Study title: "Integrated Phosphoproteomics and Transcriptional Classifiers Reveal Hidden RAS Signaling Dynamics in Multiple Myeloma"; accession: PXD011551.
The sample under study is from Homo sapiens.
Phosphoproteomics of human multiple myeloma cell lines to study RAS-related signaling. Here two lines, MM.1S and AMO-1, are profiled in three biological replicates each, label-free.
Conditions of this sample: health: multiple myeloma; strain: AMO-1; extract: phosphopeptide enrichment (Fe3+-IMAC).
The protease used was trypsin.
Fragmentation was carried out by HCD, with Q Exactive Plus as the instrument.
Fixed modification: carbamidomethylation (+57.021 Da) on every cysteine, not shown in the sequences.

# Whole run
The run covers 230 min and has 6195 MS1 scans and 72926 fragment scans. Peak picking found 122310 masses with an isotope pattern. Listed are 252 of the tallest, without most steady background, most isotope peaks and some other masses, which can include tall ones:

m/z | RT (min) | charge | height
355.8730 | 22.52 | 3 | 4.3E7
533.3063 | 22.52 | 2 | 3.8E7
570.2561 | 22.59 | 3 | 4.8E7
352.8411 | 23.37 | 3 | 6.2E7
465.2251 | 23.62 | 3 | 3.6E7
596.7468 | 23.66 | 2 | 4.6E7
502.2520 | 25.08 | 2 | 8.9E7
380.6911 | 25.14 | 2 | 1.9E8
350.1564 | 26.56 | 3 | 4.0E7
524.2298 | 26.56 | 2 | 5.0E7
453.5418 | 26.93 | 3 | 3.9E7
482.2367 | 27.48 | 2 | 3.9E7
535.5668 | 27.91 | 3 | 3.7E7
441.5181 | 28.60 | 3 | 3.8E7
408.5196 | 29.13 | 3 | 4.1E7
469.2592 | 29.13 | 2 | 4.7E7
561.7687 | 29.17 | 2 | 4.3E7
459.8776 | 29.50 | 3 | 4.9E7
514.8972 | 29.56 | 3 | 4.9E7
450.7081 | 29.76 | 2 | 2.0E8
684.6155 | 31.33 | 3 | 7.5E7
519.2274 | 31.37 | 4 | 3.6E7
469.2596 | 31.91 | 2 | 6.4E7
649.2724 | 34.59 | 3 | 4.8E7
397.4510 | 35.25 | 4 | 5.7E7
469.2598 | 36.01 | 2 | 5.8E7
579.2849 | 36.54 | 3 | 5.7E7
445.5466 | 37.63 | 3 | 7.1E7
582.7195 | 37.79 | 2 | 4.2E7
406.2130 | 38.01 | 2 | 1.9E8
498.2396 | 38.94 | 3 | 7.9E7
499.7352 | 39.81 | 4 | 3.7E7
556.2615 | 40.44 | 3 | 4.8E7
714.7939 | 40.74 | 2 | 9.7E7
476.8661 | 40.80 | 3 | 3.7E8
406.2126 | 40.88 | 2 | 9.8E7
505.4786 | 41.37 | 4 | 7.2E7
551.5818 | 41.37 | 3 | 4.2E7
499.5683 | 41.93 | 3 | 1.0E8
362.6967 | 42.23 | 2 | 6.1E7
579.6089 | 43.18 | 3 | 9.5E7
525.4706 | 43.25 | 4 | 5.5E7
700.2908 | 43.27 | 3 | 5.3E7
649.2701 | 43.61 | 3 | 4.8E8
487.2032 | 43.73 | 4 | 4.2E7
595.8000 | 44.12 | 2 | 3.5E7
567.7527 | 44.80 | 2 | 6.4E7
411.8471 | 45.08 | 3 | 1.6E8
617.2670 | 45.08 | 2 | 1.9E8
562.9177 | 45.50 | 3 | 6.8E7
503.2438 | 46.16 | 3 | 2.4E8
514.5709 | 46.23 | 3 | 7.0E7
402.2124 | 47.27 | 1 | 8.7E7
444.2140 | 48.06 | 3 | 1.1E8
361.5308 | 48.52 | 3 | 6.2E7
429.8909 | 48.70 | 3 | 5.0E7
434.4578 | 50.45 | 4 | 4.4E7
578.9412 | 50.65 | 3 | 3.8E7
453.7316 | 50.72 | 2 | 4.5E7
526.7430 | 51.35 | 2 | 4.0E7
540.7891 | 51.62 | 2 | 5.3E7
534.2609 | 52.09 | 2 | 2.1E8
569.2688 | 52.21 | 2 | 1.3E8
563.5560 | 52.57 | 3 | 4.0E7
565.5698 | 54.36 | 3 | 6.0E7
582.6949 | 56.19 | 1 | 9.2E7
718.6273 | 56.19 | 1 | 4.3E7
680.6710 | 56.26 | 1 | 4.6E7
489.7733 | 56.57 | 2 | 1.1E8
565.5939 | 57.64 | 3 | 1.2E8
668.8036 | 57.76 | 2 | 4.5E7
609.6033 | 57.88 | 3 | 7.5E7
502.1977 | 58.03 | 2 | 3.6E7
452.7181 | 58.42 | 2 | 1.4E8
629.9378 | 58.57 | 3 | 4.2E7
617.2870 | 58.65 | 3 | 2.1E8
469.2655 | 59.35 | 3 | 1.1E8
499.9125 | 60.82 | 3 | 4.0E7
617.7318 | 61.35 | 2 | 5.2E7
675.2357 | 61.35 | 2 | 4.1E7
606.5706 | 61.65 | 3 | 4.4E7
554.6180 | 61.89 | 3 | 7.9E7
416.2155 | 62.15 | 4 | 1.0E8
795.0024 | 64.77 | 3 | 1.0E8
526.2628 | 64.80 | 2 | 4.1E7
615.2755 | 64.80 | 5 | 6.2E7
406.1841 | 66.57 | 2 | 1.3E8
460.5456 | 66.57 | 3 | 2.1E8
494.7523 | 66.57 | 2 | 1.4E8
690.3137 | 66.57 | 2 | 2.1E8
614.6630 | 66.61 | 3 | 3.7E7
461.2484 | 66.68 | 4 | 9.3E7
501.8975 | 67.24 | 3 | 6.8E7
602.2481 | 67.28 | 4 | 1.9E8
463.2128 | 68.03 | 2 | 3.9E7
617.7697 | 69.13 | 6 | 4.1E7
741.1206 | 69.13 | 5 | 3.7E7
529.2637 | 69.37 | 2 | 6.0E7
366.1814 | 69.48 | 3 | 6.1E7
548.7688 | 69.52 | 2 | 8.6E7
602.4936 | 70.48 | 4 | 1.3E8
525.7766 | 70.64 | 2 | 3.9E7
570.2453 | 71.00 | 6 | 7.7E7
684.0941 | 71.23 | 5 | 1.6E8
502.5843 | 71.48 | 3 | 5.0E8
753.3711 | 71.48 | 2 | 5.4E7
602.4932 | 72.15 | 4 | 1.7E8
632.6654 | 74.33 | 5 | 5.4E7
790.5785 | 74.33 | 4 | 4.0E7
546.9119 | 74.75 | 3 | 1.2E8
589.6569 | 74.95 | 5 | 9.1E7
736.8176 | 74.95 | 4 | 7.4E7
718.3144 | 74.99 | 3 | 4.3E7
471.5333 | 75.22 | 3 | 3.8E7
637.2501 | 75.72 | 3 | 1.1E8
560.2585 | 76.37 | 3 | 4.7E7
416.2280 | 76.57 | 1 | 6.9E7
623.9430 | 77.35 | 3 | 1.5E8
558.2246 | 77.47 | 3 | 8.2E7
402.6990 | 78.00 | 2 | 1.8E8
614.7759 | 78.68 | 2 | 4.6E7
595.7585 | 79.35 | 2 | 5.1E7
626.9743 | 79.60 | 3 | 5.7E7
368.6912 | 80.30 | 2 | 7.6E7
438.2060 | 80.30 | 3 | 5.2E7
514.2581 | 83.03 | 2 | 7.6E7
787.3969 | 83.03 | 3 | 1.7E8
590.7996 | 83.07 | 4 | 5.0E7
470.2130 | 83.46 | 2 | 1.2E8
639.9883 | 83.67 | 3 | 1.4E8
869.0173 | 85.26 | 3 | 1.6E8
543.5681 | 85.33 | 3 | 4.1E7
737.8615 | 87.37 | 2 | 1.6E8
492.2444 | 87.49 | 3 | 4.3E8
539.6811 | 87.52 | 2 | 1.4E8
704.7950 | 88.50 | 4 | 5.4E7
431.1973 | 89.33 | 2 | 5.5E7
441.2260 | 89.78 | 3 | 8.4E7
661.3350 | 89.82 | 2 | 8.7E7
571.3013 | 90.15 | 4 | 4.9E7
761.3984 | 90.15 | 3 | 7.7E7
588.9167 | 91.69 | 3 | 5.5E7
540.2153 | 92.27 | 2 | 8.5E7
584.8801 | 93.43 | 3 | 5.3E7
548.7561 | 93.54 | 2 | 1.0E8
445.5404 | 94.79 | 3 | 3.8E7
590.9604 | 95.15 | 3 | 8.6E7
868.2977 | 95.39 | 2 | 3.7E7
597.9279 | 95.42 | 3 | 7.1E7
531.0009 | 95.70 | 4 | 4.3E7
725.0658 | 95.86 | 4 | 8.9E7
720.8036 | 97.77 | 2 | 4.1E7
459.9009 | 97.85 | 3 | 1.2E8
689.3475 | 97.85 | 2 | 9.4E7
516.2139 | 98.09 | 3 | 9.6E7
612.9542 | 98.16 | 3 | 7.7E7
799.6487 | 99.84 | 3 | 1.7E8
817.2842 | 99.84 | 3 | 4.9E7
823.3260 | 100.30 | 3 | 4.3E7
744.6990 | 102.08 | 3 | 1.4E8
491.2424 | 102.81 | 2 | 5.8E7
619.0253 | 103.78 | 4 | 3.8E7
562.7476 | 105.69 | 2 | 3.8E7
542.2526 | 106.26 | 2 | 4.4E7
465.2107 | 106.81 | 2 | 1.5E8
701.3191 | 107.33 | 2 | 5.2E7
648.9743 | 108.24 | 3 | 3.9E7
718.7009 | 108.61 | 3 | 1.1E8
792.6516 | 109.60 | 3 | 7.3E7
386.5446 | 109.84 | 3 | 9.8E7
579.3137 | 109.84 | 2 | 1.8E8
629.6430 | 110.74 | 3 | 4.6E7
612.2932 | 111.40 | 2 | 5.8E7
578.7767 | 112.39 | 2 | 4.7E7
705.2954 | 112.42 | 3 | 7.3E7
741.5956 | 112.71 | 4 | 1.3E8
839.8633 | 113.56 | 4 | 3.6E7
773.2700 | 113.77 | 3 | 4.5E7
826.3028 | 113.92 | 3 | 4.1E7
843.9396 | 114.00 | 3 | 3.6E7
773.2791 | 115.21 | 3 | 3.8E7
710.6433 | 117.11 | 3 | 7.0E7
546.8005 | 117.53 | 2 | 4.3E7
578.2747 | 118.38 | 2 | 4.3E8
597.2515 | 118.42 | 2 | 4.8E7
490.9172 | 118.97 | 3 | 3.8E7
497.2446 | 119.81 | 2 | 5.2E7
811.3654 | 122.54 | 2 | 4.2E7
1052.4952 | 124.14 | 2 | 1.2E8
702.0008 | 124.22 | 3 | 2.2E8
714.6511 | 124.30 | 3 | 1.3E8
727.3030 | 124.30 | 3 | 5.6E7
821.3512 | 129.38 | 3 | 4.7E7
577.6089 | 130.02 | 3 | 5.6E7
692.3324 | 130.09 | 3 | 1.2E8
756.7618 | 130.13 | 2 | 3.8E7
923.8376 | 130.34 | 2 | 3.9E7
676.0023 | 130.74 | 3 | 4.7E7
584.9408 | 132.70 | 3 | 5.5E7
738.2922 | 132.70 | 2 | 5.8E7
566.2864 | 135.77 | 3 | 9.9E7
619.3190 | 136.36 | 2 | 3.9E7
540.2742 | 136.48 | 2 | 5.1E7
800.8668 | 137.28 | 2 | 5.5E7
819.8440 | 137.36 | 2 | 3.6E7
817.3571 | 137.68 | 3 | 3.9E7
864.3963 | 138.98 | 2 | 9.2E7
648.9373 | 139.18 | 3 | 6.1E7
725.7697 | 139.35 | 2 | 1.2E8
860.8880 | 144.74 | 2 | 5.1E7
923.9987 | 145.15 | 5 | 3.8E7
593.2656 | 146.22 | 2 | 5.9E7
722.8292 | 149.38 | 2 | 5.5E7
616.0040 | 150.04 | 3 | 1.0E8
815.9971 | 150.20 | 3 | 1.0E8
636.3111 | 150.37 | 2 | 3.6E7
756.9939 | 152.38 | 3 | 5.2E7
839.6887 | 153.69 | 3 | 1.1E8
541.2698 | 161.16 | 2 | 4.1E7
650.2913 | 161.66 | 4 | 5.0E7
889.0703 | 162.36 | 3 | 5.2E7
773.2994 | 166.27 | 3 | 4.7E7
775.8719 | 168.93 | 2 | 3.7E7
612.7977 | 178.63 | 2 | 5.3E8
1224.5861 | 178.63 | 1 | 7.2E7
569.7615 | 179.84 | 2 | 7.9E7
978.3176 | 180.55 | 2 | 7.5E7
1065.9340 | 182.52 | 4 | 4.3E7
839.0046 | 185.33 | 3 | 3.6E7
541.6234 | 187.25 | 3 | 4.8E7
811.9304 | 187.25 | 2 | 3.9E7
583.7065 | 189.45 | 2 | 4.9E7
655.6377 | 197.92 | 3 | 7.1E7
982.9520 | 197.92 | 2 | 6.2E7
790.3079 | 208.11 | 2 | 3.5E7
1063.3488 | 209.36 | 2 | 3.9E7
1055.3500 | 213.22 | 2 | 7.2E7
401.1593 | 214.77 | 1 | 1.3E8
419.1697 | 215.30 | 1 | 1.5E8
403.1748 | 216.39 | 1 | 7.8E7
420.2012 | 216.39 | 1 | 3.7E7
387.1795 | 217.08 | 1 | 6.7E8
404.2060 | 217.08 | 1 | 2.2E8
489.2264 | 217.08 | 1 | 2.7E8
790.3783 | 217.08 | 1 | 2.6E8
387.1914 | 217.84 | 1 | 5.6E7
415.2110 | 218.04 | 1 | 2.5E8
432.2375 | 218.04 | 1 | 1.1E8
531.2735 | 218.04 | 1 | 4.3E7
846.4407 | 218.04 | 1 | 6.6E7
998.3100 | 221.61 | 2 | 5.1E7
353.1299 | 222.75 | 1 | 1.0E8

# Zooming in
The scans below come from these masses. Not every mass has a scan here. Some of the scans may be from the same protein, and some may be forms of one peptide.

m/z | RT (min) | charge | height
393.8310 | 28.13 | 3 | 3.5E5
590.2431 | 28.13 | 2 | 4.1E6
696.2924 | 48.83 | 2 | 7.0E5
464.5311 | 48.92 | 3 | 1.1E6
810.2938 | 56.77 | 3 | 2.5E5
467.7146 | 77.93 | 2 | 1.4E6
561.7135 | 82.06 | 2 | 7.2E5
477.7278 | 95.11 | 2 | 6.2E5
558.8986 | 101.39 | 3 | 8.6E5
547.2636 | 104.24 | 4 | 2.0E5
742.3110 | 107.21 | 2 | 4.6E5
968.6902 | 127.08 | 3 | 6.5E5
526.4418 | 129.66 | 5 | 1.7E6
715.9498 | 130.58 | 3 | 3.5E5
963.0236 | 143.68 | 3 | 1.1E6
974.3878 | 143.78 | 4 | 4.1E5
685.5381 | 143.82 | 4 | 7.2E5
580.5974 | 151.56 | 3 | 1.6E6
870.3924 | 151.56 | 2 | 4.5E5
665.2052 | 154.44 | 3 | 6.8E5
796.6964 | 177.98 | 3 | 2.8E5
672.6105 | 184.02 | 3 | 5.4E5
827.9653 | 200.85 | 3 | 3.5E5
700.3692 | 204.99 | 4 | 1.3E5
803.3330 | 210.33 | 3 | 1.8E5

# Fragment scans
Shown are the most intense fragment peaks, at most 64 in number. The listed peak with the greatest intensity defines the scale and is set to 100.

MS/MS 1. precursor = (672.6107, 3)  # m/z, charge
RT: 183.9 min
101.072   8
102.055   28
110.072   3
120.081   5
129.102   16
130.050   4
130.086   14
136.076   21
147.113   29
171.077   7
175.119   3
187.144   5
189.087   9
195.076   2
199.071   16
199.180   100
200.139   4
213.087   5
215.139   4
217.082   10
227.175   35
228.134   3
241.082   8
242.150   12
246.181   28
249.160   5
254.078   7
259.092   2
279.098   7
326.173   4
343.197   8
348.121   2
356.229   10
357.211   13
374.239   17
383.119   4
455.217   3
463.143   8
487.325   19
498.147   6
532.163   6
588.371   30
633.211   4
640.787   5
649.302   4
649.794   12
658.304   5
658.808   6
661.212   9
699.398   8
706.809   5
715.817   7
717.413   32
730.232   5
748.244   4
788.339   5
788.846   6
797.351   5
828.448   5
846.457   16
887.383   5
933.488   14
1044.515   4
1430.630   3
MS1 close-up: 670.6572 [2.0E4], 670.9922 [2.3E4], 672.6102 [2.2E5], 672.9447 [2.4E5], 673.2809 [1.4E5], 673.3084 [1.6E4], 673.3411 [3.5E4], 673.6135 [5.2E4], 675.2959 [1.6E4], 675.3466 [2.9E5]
Best hit: IIYDS(ph)DS(ph)ESEETLQVK [55%]; IIY(ph)DS(ph)DSESEETLQVK [20%]; IIY(ph)DSDS(ph)ESEETLQVK [15%]
Too few site-determining ions to place the modification firmly.
From: Replication factor C subunit 1 (RFC1, P35251)
Labelled peaks (top candidate):
101.072 imm Q
102.055 imm E
129.102 y1-H2O
130.086 y1-NH3
136.076 imm Y
147.113 y1
187.144 internal-TL-CO
189.087 internal-ES-CO
199.071 internal-ES-H2O
199.180 a2
200.139 internal-QV-CO
215.139 internal-TL
217.082 internal-ES
227.175 b2
228.134 internal-QV
241.082 internal-EE-H2O
242.150 internal-LQ
246.181 y2
259.092 internal-EE
279.098 internal-YD
343.197 internal-TLQ
356.229 y3-H2O
357.211 y3-NH3
374.239 y3
487.325 y4
588.371 y5
699.398 y6-H2O
717.413 y6
828.448 y7-H2O
846.457 y7
933.488 y8
1044.515 y9-H2O

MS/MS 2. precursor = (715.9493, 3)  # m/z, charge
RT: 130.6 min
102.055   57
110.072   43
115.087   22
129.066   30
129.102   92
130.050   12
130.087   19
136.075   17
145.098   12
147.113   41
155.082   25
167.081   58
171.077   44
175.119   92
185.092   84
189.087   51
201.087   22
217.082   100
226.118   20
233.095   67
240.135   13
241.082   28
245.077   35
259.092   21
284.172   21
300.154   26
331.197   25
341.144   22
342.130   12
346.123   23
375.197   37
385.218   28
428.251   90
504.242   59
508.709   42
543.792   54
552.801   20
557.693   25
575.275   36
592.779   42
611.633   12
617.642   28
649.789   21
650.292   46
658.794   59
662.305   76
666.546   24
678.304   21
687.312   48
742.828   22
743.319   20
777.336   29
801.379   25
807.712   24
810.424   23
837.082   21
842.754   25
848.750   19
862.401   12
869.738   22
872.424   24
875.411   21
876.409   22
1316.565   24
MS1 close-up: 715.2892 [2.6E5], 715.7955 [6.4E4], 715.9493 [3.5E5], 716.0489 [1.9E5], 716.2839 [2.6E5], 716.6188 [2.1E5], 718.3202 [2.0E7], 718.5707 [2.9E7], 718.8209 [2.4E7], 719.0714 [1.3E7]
Best hit: TDEEAEGPYS(ph)DNEMLTHK [90%]
From: Receptor expression-enhancing protein 3 (REEP3, Q6NUK4)
Labelled peaks:
102.055 imm E
110.072 imm H
129.102 y1-H2O
130.087 y1-NH3
136.075 imm Y
147.113 y1
189.087 a2
217.082 b2
284.172 y2
346.123 b3
385.218 y3
658.794 y11-H3PO4 2+
687.312 y12-H3PO4 2+
872.424 y7

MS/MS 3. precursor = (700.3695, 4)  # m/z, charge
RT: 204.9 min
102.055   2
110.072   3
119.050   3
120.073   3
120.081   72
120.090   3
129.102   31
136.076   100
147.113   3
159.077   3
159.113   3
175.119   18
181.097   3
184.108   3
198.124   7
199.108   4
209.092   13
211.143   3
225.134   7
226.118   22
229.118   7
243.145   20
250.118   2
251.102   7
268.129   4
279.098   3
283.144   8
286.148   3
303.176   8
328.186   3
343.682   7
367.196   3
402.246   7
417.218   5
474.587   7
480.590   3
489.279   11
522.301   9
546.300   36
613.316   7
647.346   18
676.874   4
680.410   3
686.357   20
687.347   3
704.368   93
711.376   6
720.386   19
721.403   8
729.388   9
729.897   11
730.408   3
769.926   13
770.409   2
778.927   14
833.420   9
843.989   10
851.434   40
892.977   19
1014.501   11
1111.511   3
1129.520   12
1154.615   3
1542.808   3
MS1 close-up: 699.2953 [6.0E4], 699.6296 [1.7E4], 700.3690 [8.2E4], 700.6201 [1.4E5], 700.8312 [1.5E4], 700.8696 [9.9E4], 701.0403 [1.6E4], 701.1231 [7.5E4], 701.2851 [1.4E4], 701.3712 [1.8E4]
Best hit: NKPLS(ph)PIKLTPTSVLDYFGTGSVQR [80%]; NKPLSPIKLT(ph)PTSVLDYFGTGSVQR [20%]
Too few site-determining ions to place the modification firmly.
From: Replication factor C subunit 1 (RFC1, P35251)
Labelled peaks (top candidate):
120.081 imm F
136.076 imm Y
159.077 internal-GT
175.119 y1
181.097 internal-TP-H2O
199.108 internal-TP
211.143 internal-PL
225.134 b2-H2O
226.118 b2-NH3
229.118 internal-LD
243.145 b2
251.102 internal-DY-CO
279.098 internal-DY
286.148 y2-NH3
303.176 y2
328.186 internal-VLD
343.682 y7-H2O 2+
402.246 y3
417.218 y8-H2O 2+
489.279 y4
522.301 b5-H3PO4
546.300 y5
613.316 internal-PTSVLD
647.346 y6
676.874 b12-H2O 2+
680.410 b13-H3PO4 2+
686.357 y7-H2O
687.347 y7-NH3
704.368 y7
720.386 b13-H2O 2+
729.388 b13 2+
769.926 b14-H2O 2+
770.409 b14-NH3 2+
778.927 b14 2+
833.420 y8-H2O
843.989 b16-H3PO4 2+
851.434 y8
892.977 b16 2+
1014.501 y9
1111.511 y10-H2O
1129.520 y10
1154.615 b10-H2O

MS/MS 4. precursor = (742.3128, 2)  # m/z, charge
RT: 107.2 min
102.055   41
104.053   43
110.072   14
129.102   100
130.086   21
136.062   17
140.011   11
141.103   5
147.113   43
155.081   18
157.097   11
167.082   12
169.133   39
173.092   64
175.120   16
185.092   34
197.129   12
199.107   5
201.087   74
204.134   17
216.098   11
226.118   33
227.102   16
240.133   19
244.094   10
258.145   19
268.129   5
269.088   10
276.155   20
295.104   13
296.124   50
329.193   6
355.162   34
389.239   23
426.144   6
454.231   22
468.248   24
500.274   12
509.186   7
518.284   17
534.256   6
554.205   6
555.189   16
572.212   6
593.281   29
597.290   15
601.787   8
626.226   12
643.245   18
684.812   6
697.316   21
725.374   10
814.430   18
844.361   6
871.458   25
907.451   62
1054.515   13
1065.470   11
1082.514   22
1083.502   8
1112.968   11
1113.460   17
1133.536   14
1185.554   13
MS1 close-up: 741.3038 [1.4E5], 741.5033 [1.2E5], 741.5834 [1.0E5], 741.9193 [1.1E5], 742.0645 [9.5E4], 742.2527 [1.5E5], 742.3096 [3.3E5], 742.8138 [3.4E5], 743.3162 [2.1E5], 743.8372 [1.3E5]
Best hit: AEMS(ph)NGAPQELEK [99%]
From: Zinc finger protein Aiolos (IKZF3, Q9UKT9)
Labelled peaks:
102.055 imm E
104.053 imm M
129.102 y1-H2O
130.086 y1-NH3
147.113 y1
173.092 a2
201.087 b2
226.118 internal-GAP
258.145 y2-H2O
276.155 y2
355.162 internal-PQE
389.239 y3
468.248 internal-PQEL
500.274 y4-H2O
518.284 y4
572.212 b6-H3PO4
593.281 y11-H3PO4 2+
597.290 internal-PQELE
643.245 b7-H3PO4
814.430 y7
871.458 y8
1054.515 y10-H3PO4
1185.554 y11-H3PO4

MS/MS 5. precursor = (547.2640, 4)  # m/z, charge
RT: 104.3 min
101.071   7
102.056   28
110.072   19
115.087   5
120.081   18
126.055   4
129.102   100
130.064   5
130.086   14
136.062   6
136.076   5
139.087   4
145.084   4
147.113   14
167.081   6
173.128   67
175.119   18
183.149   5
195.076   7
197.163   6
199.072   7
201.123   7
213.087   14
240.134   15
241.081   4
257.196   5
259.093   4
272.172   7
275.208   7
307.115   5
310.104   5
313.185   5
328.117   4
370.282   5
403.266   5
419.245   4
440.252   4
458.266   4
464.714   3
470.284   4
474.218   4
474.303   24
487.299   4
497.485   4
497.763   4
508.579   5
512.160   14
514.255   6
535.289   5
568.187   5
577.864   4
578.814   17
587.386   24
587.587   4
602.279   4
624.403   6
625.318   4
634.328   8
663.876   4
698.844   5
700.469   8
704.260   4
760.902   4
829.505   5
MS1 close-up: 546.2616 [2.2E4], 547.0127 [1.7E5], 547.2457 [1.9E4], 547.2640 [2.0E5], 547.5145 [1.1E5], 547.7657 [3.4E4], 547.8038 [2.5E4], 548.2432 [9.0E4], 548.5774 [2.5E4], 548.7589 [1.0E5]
Best hit: SLKESEQES(ph)EEEILAQKK selected as M+1 [95%]
From: HIRA-interacting protein 3 (HIRIP3, Q9BW71)
Labelled peaks:
101.071 imm Q
102.056 imm E
129.102 y1-H2O
130.086 y1-NH3
147.113 y1
173.128 a2
201.123 b2
257.196 y2-H2O
275.208 y2
313.185 internal-LAQ
403.266 y3
440.252 b4-H2O
458.266 b4
474.218 internal-KESE
474.303 y4
578.814 y10-H3PO4 2+
587.386 y5
700.469 y6
829.505 y7

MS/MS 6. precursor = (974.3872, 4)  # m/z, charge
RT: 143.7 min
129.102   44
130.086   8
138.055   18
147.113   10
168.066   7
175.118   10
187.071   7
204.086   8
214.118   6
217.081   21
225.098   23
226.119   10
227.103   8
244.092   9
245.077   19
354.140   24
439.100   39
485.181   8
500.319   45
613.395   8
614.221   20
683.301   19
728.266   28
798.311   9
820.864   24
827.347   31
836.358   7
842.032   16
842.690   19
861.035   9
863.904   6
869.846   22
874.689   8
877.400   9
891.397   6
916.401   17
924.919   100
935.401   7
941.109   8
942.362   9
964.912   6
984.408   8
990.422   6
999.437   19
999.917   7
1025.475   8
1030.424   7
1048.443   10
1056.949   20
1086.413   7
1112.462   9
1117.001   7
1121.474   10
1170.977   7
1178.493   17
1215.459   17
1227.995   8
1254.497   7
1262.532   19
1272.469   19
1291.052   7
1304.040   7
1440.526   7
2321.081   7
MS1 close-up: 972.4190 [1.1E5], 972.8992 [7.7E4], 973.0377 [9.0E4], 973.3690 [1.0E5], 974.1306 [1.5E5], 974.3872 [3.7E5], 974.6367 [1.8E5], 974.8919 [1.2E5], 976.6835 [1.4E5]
Best hit: SHEMENVDSGEGPANEDEDIGDDS(ph)MKVKDEYSER selected as M+1 [98%]
From: Zinc finger protein Aiolos (IKZF3, Q9UKT9)
Labelled peaks:
175.118 y1
187.071 internal-GE
214.118 internal-NV
217.081 internal-SE
225.098 b2
226.119 internal-GPA
244.092 internal-EN
245.077 internal-ED
354.140 b3
485.181 b4
614.221 b5
683.301 y5
728.266 b6
820.864 y14-H3PO4 2+
869.846 y14 2+
874.689 y22 3+
877.400 y15-H3PO4 2+
942.362 b8
999.437 y17-H3PO4 2+
1056.949 y18-H3PO4 2+
1086.413 b10
1121.474 y19-H3PO4 2+
1178.493 y20-H3PO4 2+
1215.459 b11
1254.497 y21-NH3 2+
1262.532 y22-H3PO4 2+
1272.469 b12
1291.052 y23-H3PO4 2+

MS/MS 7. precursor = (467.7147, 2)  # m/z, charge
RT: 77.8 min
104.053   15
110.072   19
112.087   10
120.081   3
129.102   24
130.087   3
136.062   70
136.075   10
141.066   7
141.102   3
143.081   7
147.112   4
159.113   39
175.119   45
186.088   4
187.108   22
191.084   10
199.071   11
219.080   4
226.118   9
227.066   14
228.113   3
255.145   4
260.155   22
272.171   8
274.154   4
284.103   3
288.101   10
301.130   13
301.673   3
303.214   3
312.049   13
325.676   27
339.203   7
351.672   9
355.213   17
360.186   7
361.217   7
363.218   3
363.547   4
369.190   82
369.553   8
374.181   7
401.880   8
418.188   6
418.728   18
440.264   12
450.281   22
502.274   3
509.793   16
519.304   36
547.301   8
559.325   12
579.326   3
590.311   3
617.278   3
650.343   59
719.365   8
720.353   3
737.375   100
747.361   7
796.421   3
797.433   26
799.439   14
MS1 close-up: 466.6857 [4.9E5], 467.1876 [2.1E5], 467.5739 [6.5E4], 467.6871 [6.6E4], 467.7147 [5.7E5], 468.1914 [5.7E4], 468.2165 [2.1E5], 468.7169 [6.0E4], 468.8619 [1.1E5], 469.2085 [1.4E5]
Best hit: VSMS(ph)FKR [99%]
From: Lysosomal-associated transmembrane protein 4A (LAPTM4A, Q15012)
Labelled peaks:
104.053 imm M
112.087 imm R-NH3
120.081 imm F
159.113 a2
175.119 y1
187.108 b2
191.084 internal-SM-CO
219.080 internal-SM
260.155 y4-H3PO4 2+
303.214 y2
325.676 y5-H3PO4 2+
369.190 y6-H3PO4 2+
418.728 precursor-H3PO4 2+
450.281 y3
519.304 y4-H3PO4
617.278 y4
650.343 y5-H3PO4
737.375 y6-H3PO4

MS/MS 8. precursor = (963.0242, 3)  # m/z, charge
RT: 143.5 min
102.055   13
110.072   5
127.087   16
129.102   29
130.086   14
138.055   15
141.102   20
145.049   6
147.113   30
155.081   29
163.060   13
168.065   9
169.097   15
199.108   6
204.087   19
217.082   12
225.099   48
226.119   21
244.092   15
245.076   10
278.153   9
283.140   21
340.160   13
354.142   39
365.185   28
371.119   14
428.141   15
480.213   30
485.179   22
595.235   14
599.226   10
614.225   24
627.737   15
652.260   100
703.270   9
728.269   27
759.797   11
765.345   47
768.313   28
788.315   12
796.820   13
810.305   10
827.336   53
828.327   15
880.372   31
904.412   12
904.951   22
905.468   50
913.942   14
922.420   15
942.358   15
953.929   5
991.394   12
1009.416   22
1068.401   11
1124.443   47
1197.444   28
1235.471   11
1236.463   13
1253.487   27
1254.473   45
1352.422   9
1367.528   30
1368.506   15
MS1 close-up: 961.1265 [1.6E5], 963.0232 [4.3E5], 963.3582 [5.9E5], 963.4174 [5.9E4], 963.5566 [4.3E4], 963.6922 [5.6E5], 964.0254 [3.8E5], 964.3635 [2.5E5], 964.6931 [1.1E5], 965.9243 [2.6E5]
Best hit: SHEMENVDS(ph)GEGPANEDEDIGDDSMK [99%]
From: Zinc finger protein Aiolos (IKZF3, Q9UKT9)
Labelled peaks:
102.055 imm E
110.072 imm H
127.087 internal-GP-CO
129.102 y1-H2O
130.086 y1-NH3
141.102 internal-PA-CO
147.113 y1
155.081 internal-GP
169.097 internal-PA
217.082 internal-ED-CO
225.099 b2
226.119 internal-GPA
244.092 internal-EN
245.076 internal-ED
278.153 y2
283.140 internal-PAN
340.160 internal-GPAN
354.142 b3
365.185 y3
480.213 y4
485.179 b4
595.235 y5
599.226 b11-H3PO4 2+
614.225 b5
627.737 b12-H3PO4 2+
652.260 y6
728.269 b6
759.797 y14-NH3 2+
765.345 y7
768.313 y14 2+
788.315 y15-NH3 2+
796.820 y15 2+
810.305 b7-NH3
827.336 b7
880.372 y8
942.358 b8
991.394 y9-H2O
1009.416 y9
1068.401 b10-H3PO4
1124.443 y10
1197.444 b11-H3PO4
1235.471 y11-H2O
1236.463 y11-NH3
1253.487 y11
1254.473 b12-H3PO4
1367.528 y12

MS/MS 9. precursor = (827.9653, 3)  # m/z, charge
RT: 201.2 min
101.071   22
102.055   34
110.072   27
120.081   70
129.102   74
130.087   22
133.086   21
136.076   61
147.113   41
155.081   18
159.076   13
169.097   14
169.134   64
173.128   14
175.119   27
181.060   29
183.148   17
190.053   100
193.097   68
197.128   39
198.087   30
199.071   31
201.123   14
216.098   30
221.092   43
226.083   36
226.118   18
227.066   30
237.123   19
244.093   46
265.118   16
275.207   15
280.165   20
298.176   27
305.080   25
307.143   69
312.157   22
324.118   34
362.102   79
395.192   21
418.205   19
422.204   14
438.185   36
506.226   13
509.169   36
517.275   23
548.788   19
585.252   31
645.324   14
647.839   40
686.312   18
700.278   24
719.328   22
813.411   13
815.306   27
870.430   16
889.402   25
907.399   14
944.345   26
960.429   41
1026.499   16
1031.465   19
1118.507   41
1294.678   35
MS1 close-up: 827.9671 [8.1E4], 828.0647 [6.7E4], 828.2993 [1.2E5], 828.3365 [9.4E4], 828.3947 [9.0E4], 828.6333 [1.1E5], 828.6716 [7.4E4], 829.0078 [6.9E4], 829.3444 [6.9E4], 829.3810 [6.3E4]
Best hit: QDPVT(ph)YIS(ph)ETDEEDDFMCK [45%]; QDPVT(ph)YISET(ph)DEEDDFMCK [25%]; QDPVTYIS(ph)ET(ph)DEEDDFMCK [25%]
Too few site-determining ions to place the modification firmly.
From: Replication factor C subunit 1 (RFC1, P35251)
Labelled peaks (top candidate):
101.071 a1
102.055 imm E
120.081 imm F
129.102 y1-H2O
130.087 y1-NH3
136.076 imm Y
147.113 y1
216.098 a2
226.083 b2-H2O
227.066 b2-NH3
244.093 b2
307.143 y2
312.157 internal-DPV
324.118 b3-NH3
422.204 b4-H2O
438.185 y3
509.169 internal-DDFM
585.252 y4
686.312 b6-H3PO4
700.278 y5
815.306 y6
944.345 y7

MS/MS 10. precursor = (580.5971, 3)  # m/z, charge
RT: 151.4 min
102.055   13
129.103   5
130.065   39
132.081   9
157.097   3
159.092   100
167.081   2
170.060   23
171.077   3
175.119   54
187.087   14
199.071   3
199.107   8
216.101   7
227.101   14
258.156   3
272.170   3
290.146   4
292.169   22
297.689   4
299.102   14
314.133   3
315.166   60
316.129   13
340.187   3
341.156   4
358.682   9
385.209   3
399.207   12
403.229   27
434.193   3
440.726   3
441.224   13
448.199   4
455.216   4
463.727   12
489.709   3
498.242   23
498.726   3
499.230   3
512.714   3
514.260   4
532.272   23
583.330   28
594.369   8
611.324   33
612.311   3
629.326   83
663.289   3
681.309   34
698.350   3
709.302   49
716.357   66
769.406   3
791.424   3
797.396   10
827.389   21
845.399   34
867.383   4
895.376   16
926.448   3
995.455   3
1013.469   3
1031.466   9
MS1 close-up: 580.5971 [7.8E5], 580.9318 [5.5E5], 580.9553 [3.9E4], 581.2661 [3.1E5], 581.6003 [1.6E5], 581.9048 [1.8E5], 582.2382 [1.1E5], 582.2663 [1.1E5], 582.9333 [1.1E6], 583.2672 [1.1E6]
Best hit: TRNS(ph)GIWESPELDR [90%]; T(ph)RNSGIWESPELDR [10%]
Too few site-determining ions to place the modification firmly.
From: Rho guanine nucleotide exchange factor 11 (ARHGEF11, O15085)
Labelled peaks (top candidate):
102.055 imm E
159.092 imm W
175.119 y1
199.107 internal-PE-CO
227.101 internal-PE
258.156 b2
290.146 y2
314.133 internal-ESP
315.166 y5 2+
316.129 internal-WE
340.187 internal-PEL
358.682 y6 2+
399.207 b7-H3PO4 2+
403.229 y3
441.224 b4-H3PO4
448.199 b7 2+
455.216 internal-PELD
463.727 b8-H3PO4 2+
498.242 b5-H3PO4
512.714 b8 2+
514.260 y4-H2O
532.272 y4
611.324 b6-H3PO4
629.326 y5
681.309 a6
698.350 y6-H2O
709.302 b6
716.357 y6
827.389 y7-H2O
845.399 y7
867.383 a7
895.376 b7
926.448 b8-H3PO4

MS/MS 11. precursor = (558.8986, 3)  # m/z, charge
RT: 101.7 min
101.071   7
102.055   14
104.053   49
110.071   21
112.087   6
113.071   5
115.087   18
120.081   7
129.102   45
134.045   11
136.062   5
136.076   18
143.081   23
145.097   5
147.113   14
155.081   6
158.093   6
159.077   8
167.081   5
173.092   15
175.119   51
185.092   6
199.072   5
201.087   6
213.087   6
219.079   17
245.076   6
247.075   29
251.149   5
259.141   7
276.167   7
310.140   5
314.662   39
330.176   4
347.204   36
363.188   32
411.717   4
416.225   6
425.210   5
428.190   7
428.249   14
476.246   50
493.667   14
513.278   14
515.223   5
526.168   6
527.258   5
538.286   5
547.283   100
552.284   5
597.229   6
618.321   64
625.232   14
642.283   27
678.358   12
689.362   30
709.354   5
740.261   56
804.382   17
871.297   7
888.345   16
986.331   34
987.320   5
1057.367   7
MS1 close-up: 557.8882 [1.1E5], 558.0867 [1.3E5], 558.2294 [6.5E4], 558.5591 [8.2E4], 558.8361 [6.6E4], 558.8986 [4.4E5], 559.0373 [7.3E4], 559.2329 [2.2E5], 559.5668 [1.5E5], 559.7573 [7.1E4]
Best hit: SRS(ph)DVDMDAAAEATR [60%]; S(ph)RSDVDMDAAAEATR [40%]
Too few site-determining ions to place the modification firmly.
From: Rho guanine nucleotide exchange factor 11 (ARHGEF11, O15085)
Labelled peaks (top candidate):
102.055 imm E
104.053 imm M
112.087 imm R-NH3
115.087 internal-AA-CO
143.081 internal-AA
145.097 internal-AT-CO
155.081 internal-AT-H2O
158.093 y1-NH3
173.092 internal-AT
175.119 y1
201.087 internal-AE
219.079 internal-DM-CO
247.075 internal-DM
259.141 y2-NH3
276.167 y2
330.176 y3-NH3
347.204 y3
428.190 b4-H3PO4
476.246 y4
493.667 b8 2+
526.168 b4
527.258 b5-H3PO4
547.283 y5
618.321 y6
625.232 b5
642.283 b6-H3PO4
689.362 y7
740.261 b6
804.382 y8
871.297 b7
888.345 b8-H3PO4
986.331 b8
1057.367 b9

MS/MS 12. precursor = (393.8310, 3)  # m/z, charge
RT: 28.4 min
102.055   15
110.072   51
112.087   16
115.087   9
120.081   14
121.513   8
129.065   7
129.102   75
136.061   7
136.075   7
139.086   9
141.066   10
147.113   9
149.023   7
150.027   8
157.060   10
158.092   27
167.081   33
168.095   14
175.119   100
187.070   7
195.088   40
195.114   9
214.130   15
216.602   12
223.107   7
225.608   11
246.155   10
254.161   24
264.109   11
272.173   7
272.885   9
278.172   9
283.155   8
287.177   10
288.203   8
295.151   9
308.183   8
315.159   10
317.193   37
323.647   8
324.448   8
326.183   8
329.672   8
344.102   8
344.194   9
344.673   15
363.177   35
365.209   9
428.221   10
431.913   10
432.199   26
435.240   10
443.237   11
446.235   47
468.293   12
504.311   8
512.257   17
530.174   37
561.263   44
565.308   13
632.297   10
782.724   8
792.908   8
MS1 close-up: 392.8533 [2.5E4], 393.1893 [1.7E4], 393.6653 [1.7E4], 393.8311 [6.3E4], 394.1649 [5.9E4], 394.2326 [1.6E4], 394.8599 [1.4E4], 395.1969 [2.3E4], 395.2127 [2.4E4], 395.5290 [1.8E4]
Best hit: HGS(ph)VSADEAAR [85%]; HGSVS(ph)ADEAAR [10%]
Too few site-determining ions to place the modification firmly.
From: Ceroid-lipofuscinosis neuronal protein 6 (CLN6, Q9NWW5)
Labelled peaks (top candidate):
102.055 imm E
110.072 imm H
112.087 imm R-NH3
158.092 y1-NH3
175.119 y1
187.070 internal-AD
195.088 b2
225.608 b5-H3PO4 2+
246.155 y2
264.109 b3-H3PO4
317.193 y3
363.177 b4-H3PO4
428.221 y4-H2O
446.235 y4
530.174 b5-H2O
561.263 y5
632.297 y6

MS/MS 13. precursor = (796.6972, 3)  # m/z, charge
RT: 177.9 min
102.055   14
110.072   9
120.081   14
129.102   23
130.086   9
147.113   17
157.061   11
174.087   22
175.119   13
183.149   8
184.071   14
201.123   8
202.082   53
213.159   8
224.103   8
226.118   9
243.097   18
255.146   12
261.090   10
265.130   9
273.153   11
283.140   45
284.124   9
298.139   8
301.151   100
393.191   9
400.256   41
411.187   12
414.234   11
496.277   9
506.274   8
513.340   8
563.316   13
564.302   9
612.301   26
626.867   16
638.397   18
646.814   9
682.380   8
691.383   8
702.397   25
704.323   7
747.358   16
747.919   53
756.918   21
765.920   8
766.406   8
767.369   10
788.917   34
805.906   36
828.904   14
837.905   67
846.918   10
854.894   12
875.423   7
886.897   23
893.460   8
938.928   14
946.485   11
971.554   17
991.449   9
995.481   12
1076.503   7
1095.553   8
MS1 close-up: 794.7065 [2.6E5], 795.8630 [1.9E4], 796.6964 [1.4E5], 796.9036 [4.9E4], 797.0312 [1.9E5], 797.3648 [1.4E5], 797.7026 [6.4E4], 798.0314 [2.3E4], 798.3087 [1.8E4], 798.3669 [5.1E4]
Best hit: NSVLSDPGLDS(ph)PRTS(ph)PVIM(ox)AR [85%]; NSVLSDPGLDS(ph)PRT(ph)SPVIM(ox)AR [10%]
Too few site-determining ions to place the modification firmly.
From: Rho guanine nucleotide exchange factor 11 (ARHGEF11, O15085)
Labelled peaks (top candidate):
174.087 a2
175.119 y1
184.071 b2-H2O
201.123 internal-LS
202.082 b2
213.159 internal-VL
273.153 a3
283.140 b3-H2O
284.124 b3-NH3
301.151 b3
393.191 y3
414.234 b4
506.274 y4
563.316 y10-H3PO4 2+
612.301 y10 2+
638.397 y6-CH4SO
646.814 y11-H3PO4 2+
702.397 y6
704.323 y12-H3PO4 2+
837.905 y15-H3PO4 2+
854.894 y15-CH4SO 2+
886.897 y15 2+
938.928 y17-H3PO4 2+
995.481 y18-H3PO4 2+

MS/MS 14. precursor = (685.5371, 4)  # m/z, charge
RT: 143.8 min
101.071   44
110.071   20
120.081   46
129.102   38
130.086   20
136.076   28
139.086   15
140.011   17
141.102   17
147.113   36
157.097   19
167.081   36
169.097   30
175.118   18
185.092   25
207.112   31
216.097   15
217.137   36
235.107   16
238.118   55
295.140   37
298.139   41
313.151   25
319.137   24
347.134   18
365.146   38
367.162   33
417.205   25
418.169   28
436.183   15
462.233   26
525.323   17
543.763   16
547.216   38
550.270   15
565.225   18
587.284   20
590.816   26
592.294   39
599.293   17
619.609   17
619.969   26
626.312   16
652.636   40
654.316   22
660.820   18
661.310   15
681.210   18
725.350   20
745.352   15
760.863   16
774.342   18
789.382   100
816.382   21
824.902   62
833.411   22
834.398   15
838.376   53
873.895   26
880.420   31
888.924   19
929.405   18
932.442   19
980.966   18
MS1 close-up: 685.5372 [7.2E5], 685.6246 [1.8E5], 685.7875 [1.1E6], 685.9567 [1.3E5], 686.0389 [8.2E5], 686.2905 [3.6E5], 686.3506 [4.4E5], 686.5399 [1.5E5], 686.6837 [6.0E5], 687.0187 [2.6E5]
Best hit: ESS(ph)PAEPSQAGAYDRLS(ph)PHHWEK [75%]; ES(ph)SPAEPSQAGAYDRLS(ph)PHHWEK [20%]
Too few site-determining ions to place the modification firmly.
From: Zinc finger protein 174 (ZNF174, Q15697)
Labelled peaks (top candidate):
101.071 imm Q
110.071 imm H
129.102 y1-H2O
130.086 y1-NH3
136.076 imm Y
147.113 y1
295.140 internal-PSQ-H2O
298.139 internal-PAE
313.151 internal-PSQ
417.205 y6 2+
462.233 y3
599.293 y4
681.210 b6
725.350 y11-H3PO4 2+
760.863 y12-H3PO4 2+
774.342 y11 2+
789.382 y13-H3PO4 2+
816.382 y6-NH3
824.902 y14-H3PO4 2+
833.411 y6
838.376 y13 2+
873.895 y14 2+
888.924 y15-H3PO4 2+
929.405 y15-NH3 2+
932.442 y16-H3PO4 2+
980.966 y17-H3PO4 2+

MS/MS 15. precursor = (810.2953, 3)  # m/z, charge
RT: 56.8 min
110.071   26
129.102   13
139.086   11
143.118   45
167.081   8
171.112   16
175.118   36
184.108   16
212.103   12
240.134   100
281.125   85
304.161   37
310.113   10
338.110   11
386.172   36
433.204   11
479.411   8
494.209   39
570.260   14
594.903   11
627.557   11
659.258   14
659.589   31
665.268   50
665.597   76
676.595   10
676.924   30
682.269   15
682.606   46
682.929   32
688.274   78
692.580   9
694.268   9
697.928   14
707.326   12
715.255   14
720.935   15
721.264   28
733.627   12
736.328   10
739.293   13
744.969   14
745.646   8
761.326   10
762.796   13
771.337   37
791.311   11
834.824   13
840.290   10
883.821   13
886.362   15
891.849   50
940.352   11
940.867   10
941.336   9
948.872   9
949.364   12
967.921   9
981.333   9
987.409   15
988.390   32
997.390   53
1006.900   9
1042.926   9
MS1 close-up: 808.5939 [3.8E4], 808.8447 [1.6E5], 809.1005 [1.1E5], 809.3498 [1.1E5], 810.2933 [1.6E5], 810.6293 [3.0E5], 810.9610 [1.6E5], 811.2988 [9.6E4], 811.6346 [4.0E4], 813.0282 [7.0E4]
Best hit: GLS(ph)PNNSGHDS(ph)TDTDSNHEER [75%]; GLS(ph)PNNSGHDST(ph)DTDSNHEER [25%]
Too few site-determining ions to place the modification firmly.
From: Zinc finger protein Aiolos (IKZF3, Q9UKT9)
Labelled peaks (top candidate):
110.071 imm H
143.118 a2
171.112 b2
175.118 y1
184.108 internal-PN-CO
212.103 internal-PN
240.134 b3-H3PO4
304.161 y2
310.113 a3
338.110 b3
386.172 y6 2+
433.204 y3
494.209 y8 2+
570.260 y4
694.268 y12-H3PO4 2+
697.928 y18 3+
762.796 y13-H3PO4 2+
771.337 y6
791.311 y14-H3PO4 2+
834.824 y15-H3PO4 2+
840.290 y14 2+
883.821 y15 2+
886.362 y7
891.849 y16-H3PO4 2+
948.872 y17-H3PO4 2+
987.409 y8
997.390 y18-H3PO4 2+

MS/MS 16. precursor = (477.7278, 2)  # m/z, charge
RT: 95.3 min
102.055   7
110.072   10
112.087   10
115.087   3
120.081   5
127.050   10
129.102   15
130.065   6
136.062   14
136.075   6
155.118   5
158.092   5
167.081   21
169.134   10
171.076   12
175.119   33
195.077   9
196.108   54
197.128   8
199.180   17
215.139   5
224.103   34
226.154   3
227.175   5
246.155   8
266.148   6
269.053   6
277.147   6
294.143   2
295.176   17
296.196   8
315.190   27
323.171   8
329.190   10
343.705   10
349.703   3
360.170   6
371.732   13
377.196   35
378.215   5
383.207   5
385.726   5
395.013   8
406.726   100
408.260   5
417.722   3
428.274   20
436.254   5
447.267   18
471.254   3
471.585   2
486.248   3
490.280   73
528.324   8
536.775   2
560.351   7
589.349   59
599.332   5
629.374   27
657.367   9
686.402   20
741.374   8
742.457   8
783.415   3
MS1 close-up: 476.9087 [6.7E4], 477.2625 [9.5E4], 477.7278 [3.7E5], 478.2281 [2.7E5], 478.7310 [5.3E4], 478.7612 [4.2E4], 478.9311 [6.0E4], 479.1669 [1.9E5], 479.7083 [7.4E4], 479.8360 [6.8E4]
Best hit: TS(ph)PVIMAR [98%]
From: Rho guanine nucleotide exchange factor 11 (ARHGEF11, O15085)
Labelled peaks:
112.087 imm R-NH3
158.092 y1-NH3
171.076 b2-H3PO4
175.119 y1
246.155 y2
269.053 b2
295.176 y5 2+
343.705 y6 2+
360.170 y3-NH3
377.196 y3
378.215 y7-H3PO4 2+
490.280 y4
589.349 y5
686.402 y6

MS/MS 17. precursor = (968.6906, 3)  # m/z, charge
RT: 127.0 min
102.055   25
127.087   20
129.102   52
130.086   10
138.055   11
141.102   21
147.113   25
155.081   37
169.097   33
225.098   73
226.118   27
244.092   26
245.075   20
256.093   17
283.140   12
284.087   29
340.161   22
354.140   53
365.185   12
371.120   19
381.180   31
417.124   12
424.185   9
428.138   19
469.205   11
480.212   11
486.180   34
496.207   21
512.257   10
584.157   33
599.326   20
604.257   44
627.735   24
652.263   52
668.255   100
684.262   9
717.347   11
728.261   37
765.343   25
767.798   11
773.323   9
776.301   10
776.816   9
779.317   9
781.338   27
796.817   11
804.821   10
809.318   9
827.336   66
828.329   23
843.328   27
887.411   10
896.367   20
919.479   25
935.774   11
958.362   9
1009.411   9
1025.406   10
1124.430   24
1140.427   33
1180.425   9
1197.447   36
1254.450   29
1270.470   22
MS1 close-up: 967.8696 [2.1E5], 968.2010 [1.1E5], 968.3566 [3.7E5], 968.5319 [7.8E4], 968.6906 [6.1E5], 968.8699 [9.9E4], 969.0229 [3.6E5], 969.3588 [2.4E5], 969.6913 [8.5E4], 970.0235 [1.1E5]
Best hit: SHEMENVDS(ph)GEGPANEDEDIGDDSM(ox)K selected as M+1 [99%]
From: Zinc finger protein Aiolos (IKZF3, Q9UKT9)
Labelled peaks:
102.055 imm E
127.087 internal-GP-CO
129.102 y1-H2O
130.086 y1-NH3
141.102 internal-PA-CO
147.113 y1
155.081 internal-GP
169.097 internal-PA
225.098 b2
226.118 internal-GPA
244.092 internal-EN
245.075 internal-ED
283.140 internal-PAN
340.161 internal-GPAN
354.140 b3
381.180 y3
496.207 y4
604.257 y6-CH4SO
627.735 b12-H3PO4 2+
668.255 y6
728.261 b6
767.798 y14-NH3 2+
776.301 y14 2+
781.338 y7
804.821 y15 2+
809.318 b7-H2O
827.336 b7
896.367 y8
1025.406 y9
1140.427 y10
1197.447 b11-H3PO4

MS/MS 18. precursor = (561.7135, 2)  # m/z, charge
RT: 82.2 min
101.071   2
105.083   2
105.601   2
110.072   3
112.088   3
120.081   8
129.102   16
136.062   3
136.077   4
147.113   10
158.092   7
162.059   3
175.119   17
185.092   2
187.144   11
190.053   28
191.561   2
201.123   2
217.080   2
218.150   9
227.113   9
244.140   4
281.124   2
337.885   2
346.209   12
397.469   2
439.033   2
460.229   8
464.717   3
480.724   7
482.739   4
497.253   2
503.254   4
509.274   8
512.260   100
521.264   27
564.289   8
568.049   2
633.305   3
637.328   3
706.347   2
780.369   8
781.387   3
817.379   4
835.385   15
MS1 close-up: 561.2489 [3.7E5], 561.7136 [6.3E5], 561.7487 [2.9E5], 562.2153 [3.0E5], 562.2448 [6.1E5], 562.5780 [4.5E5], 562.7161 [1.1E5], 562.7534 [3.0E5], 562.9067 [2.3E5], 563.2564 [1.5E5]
Best hit: (ac)-M(ox)ES(ph)GAYGAAK [99%]
From: Synaptogyrin-2 (SYNGR2, O43760)
Labelled peaks:
129.102 y1-H2O
136.077 imm Y
147.113 y1
162.059 a1
190.053 b1
201.123 y2-NH3
218.150 y2
346.209 y4
509.274 y5
637.328 y7
706.347 y8-H3PO4
835.385 y9-H3PO4

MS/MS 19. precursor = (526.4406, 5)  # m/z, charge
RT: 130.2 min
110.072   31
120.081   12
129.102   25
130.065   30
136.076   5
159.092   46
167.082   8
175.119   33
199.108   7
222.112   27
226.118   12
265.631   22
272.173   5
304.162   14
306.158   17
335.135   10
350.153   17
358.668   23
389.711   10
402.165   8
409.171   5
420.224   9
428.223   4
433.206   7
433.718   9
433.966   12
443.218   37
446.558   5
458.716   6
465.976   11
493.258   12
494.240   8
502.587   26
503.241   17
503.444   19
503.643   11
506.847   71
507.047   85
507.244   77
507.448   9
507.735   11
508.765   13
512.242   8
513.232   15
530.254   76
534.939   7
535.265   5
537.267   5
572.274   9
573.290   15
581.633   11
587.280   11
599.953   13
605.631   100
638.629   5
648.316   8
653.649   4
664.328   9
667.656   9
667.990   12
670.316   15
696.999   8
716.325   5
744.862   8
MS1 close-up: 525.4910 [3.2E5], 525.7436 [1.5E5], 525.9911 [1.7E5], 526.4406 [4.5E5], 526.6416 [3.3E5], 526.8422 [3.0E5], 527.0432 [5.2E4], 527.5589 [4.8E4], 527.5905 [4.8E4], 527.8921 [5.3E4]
Best hit: RT(ph)LDSDEERPRPAPPDWSHMR [45%]; RTLDS(ph)DEERPRPAPPDWSHMR [45%]
Too few site-determining ions to place the modification firmly.
From: HIRA-interacting protein 3 (HIRIP3, Q9BW71)
Labelled peaks (top candidate):
110.072 imm H
159.092 imm W
175.119 y1
222.112 y3 2+
265.631 y4 2+
306.158 y2
350.153 y5-NH3 2+
358.668 y5 2+
443.218 y3
506.847 precursor-H3PO4 5+
507.047 precursor-H3PO4 5+ isotope
507.244 precursor-H3PO4 5+ 2nd isotope
507.448 precursor-H3PO4 5+ 3rd isotope
512.242 y4-H2O
513.232 y8 2+
530.254 y4
534.939 y13 3+
599.953 b15 3+
670.316 b6-H3PO4
716.325 y5

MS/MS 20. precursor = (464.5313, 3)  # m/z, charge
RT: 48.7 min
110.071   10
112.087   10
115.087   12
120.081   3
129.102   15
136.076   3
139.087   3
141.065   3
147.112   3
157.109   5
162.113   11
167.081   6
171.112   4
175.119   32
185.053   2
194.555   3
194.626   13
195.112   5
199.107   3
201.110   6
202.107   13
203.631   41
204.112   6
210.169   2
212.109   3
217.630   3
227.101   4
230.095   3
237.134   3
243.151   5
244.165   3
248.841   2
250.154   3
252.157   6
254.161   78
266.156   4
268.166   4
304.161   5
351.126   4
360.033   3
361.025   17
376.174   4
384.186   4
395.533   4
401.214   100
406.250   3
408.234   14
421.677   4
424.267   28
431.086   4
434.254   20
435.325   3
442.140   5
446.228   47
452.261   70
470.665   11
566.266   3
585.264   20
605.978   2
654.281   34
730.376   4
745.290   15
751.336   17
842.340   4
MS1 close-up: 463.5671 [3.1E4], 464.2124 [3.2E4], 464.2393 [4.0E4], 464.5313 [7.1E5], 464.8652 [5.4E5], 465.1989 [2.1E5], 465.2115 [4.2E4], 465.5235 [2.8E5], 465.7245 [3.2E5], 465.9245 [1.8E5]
Best hit: RPPTPCS(ph)DPER [99%]
From: HIRA-interacting protein 3 (HIRIP3, Q9BW71)
Labelled peaks:
112.087 imm R-NH3
157.109 y1-H2O
171.112 internal-PT-CO
175.119 y1
195.112 internal-PP
199.107 internal-PT
201.110 y3 2+
217.630 b4-H2O 2+
227.101 internal-PE
237.134 b2-NH3
254.161 b2
266.156 b5-H2O 2+
304.161 y2
384.186 y3-NH3
401.214 y3
421.677 y7-H3PO4 2+
424.267 a4
434.254 b4-H2O
452.261 b4
470.665 y7 2+
585.264 y5-H3PO4
745.290 y6-H3PO4
842.340 y7-H3PO4

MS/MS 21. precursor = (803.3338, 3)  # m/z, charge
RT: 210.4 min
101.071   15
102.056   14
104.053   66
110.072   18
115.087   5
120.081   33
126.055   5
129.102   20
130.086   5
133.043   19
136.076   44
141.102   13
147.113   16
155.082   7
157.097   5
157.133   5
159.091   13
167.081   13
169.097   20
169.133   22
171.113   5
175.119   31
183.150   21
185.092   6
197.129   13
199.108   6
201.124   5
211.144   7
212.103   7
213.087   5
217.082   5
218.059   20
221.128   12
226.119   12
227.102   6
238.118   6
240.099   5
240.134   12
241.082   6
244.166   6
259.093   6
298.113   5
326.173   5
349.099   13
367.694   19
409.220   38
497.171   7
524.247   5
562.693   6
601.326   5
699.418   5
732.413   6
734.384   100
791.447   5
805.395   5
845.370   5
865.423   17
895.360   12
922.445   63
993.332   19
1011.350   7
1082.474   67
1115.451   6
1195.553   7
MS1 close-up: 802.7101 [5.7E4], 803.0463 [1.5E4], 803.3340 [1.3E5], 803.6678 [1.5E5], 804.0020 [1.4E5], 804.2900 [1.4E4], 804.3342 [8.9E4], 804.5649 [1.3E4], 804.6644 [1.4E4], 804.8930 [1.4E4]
Best hit: NNS(ph)YTSYTMAICGMPLDSFR [35%]; NNSYTS(ph)YTMAICGMPLDSFR [25%]; NNSYT(ph)SYTMAICGMPLDSFR [15%]; NNSYTSY(ph)TMAICGMPLDSFR [10%]
Too few site-determining ions to place the modification firmly.
From: Sodium-dependent phosphate transporter 1 (SLC20A1, Q8WUM9)
Labelled peaks (top candidate):
104.053 imm M
120.081 imm F
133.043 imm C(cam)
136.076 imm Y
175.119 y1
183.150 internal-PL-CO
211.144 internal-PL
218.059 internal-CG
298.113 b3-H3PO4
326.173 internal-PLD
349.099 internal-CGM
367.694 y6 2+
409.220 y3
524.247 y4
734.384 y6
865.423 y7
922.445 y8
993.332 b8-H2O
1011.350 b8
1082.474 y9
1115.451 b10-H3PO4
1195.553 y10

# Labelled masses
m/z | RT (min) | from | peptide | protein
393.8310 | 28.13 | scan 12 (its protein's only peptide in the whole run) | HGS(ph)VSADEAAR (site uncertain) | CLN6 (rests on one peptide)
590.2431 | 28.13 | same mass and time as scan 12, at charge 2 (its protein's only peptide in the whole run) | HGS(ph)VSADEAAR (site uncertain) | CLN6 (rests on one peptide)
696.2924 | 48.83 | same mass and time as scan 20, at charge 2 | RPPTPCS(ph)DPER | HIRIP3
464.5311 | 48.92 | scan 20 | RPPTPCS(ph)DPER | HIRIP3
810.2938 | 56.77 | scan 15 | GLS(ph)PNNSGHDS(ph)TDTDSNHEER (site uncertain) | IKZF3
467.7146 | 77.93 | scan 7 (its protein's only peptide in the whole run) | VSMS(ph)FKR | LAPTM4A (rests on one peptide)
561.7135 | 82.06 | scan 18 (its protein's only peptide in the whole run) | (ac)-M(ox)ES(ph)GAYGAAK | SYNGR2 (rests on one peptide)
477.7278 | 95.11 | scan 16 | TS(ph)PVIMAR | ARHGEF11
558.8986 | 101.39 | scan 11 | SRS(ph)DVDMDAAAEATR (site uncertain) | ARHGEF11
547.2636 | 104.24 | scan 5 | SLKESEQES(ph)EEEILAQKK selected as M+1 | HIRIP3
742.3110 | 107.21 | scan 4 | AEMS(ph)NGAPQELEK | IKZF3
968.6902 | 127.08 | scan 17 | SHEMENVDS(ph)GEGPANEDEDIGDDSM(ox)K selected as M+1 | IKZF3
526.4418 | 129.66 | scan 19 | RT(ph)LDSDEERPRPAPPDWSHMR (site uncertain) | HIRIP3
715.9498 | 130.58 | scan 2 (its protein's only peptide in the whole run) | TDEEAEGPYS(ph)DNEMLTHK | REEP3 (rests on one peptide)
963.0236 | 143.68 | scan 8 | SHEMENVDS(ph)GEGPANEDEDIGDDSMK | IKZF3
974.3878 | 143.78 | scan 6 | SHEMENVDSGEGPANEDEDIGDDS(ph)MKVKDEYSER selected as M+1 | IKZF3
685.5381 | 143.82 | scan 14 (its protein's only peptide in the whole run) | ESS(ph)PAEPSQAGAYDRLS(ph)PHHWEK (site uncertain) | ZNF174 (rests on one peptide)
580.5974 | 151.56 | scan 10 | TRNS(ph)GIWESPELDR (site uncertain) | ARHGEF11
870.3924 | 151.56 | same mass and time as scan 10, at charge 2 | TRNS(ph)GIWESPELDR (site uncertain) | ARHGEF11
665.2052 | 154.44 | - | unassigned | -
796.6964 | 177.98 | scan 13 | NSVLSDPGLDS(ph)PRTS(ph)PVIM(ox)AR (site uncertain) | ARHGEF11
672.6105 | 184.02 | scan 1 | IIYDS(ph)DS(ph)ESEETLQVK (site uncertain) | RFC1
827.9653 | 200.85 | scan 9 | QDPVT(ph)YIS(ph)ETDEEDDFMCK (site uncertain) | RFC1
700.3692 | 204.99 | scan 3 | NKPLS(ph)PIKLTPTSVLDYFGTGSVQR (site uncertain) | RFC1
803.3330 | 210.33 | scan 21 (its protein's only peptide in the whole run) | NNS(ph)YTSYTMAICGMPLDSFR (site uncertain) | SLC20A1 (rests on one peptide)

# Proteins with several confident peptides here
- Scans 1, 3 and 9: 3 peptides of Replication factor C subunit 1 (RFC1, P35251). These scans cover residues 65-80, 101-119 and 152-176 of its 1148 residues.
- Scans 4, 6, 8, 15 and 17: 4 peptides of Zinc finger protein Aiolos (IKZF3, Q9UKT9). These scans cover residues 34-67, 349-361 and 376-396 of its 509 residues.
- Scans 5, 19 and 20: 3 peptides of HIRA-interacting protein 3 (HIRIP3, Q9BW71). These scans cover residues 81-91, 219-236 and 526-546 of its 556 residues.
- Scans 10, 11, 13 and 16: 4 peptides of Rho guanine nucleotide exchange factor 11 (ARHGEF11, O15085). These scans cover residues 241-261, 633-647 and 1292-1305 of its 1522 residues.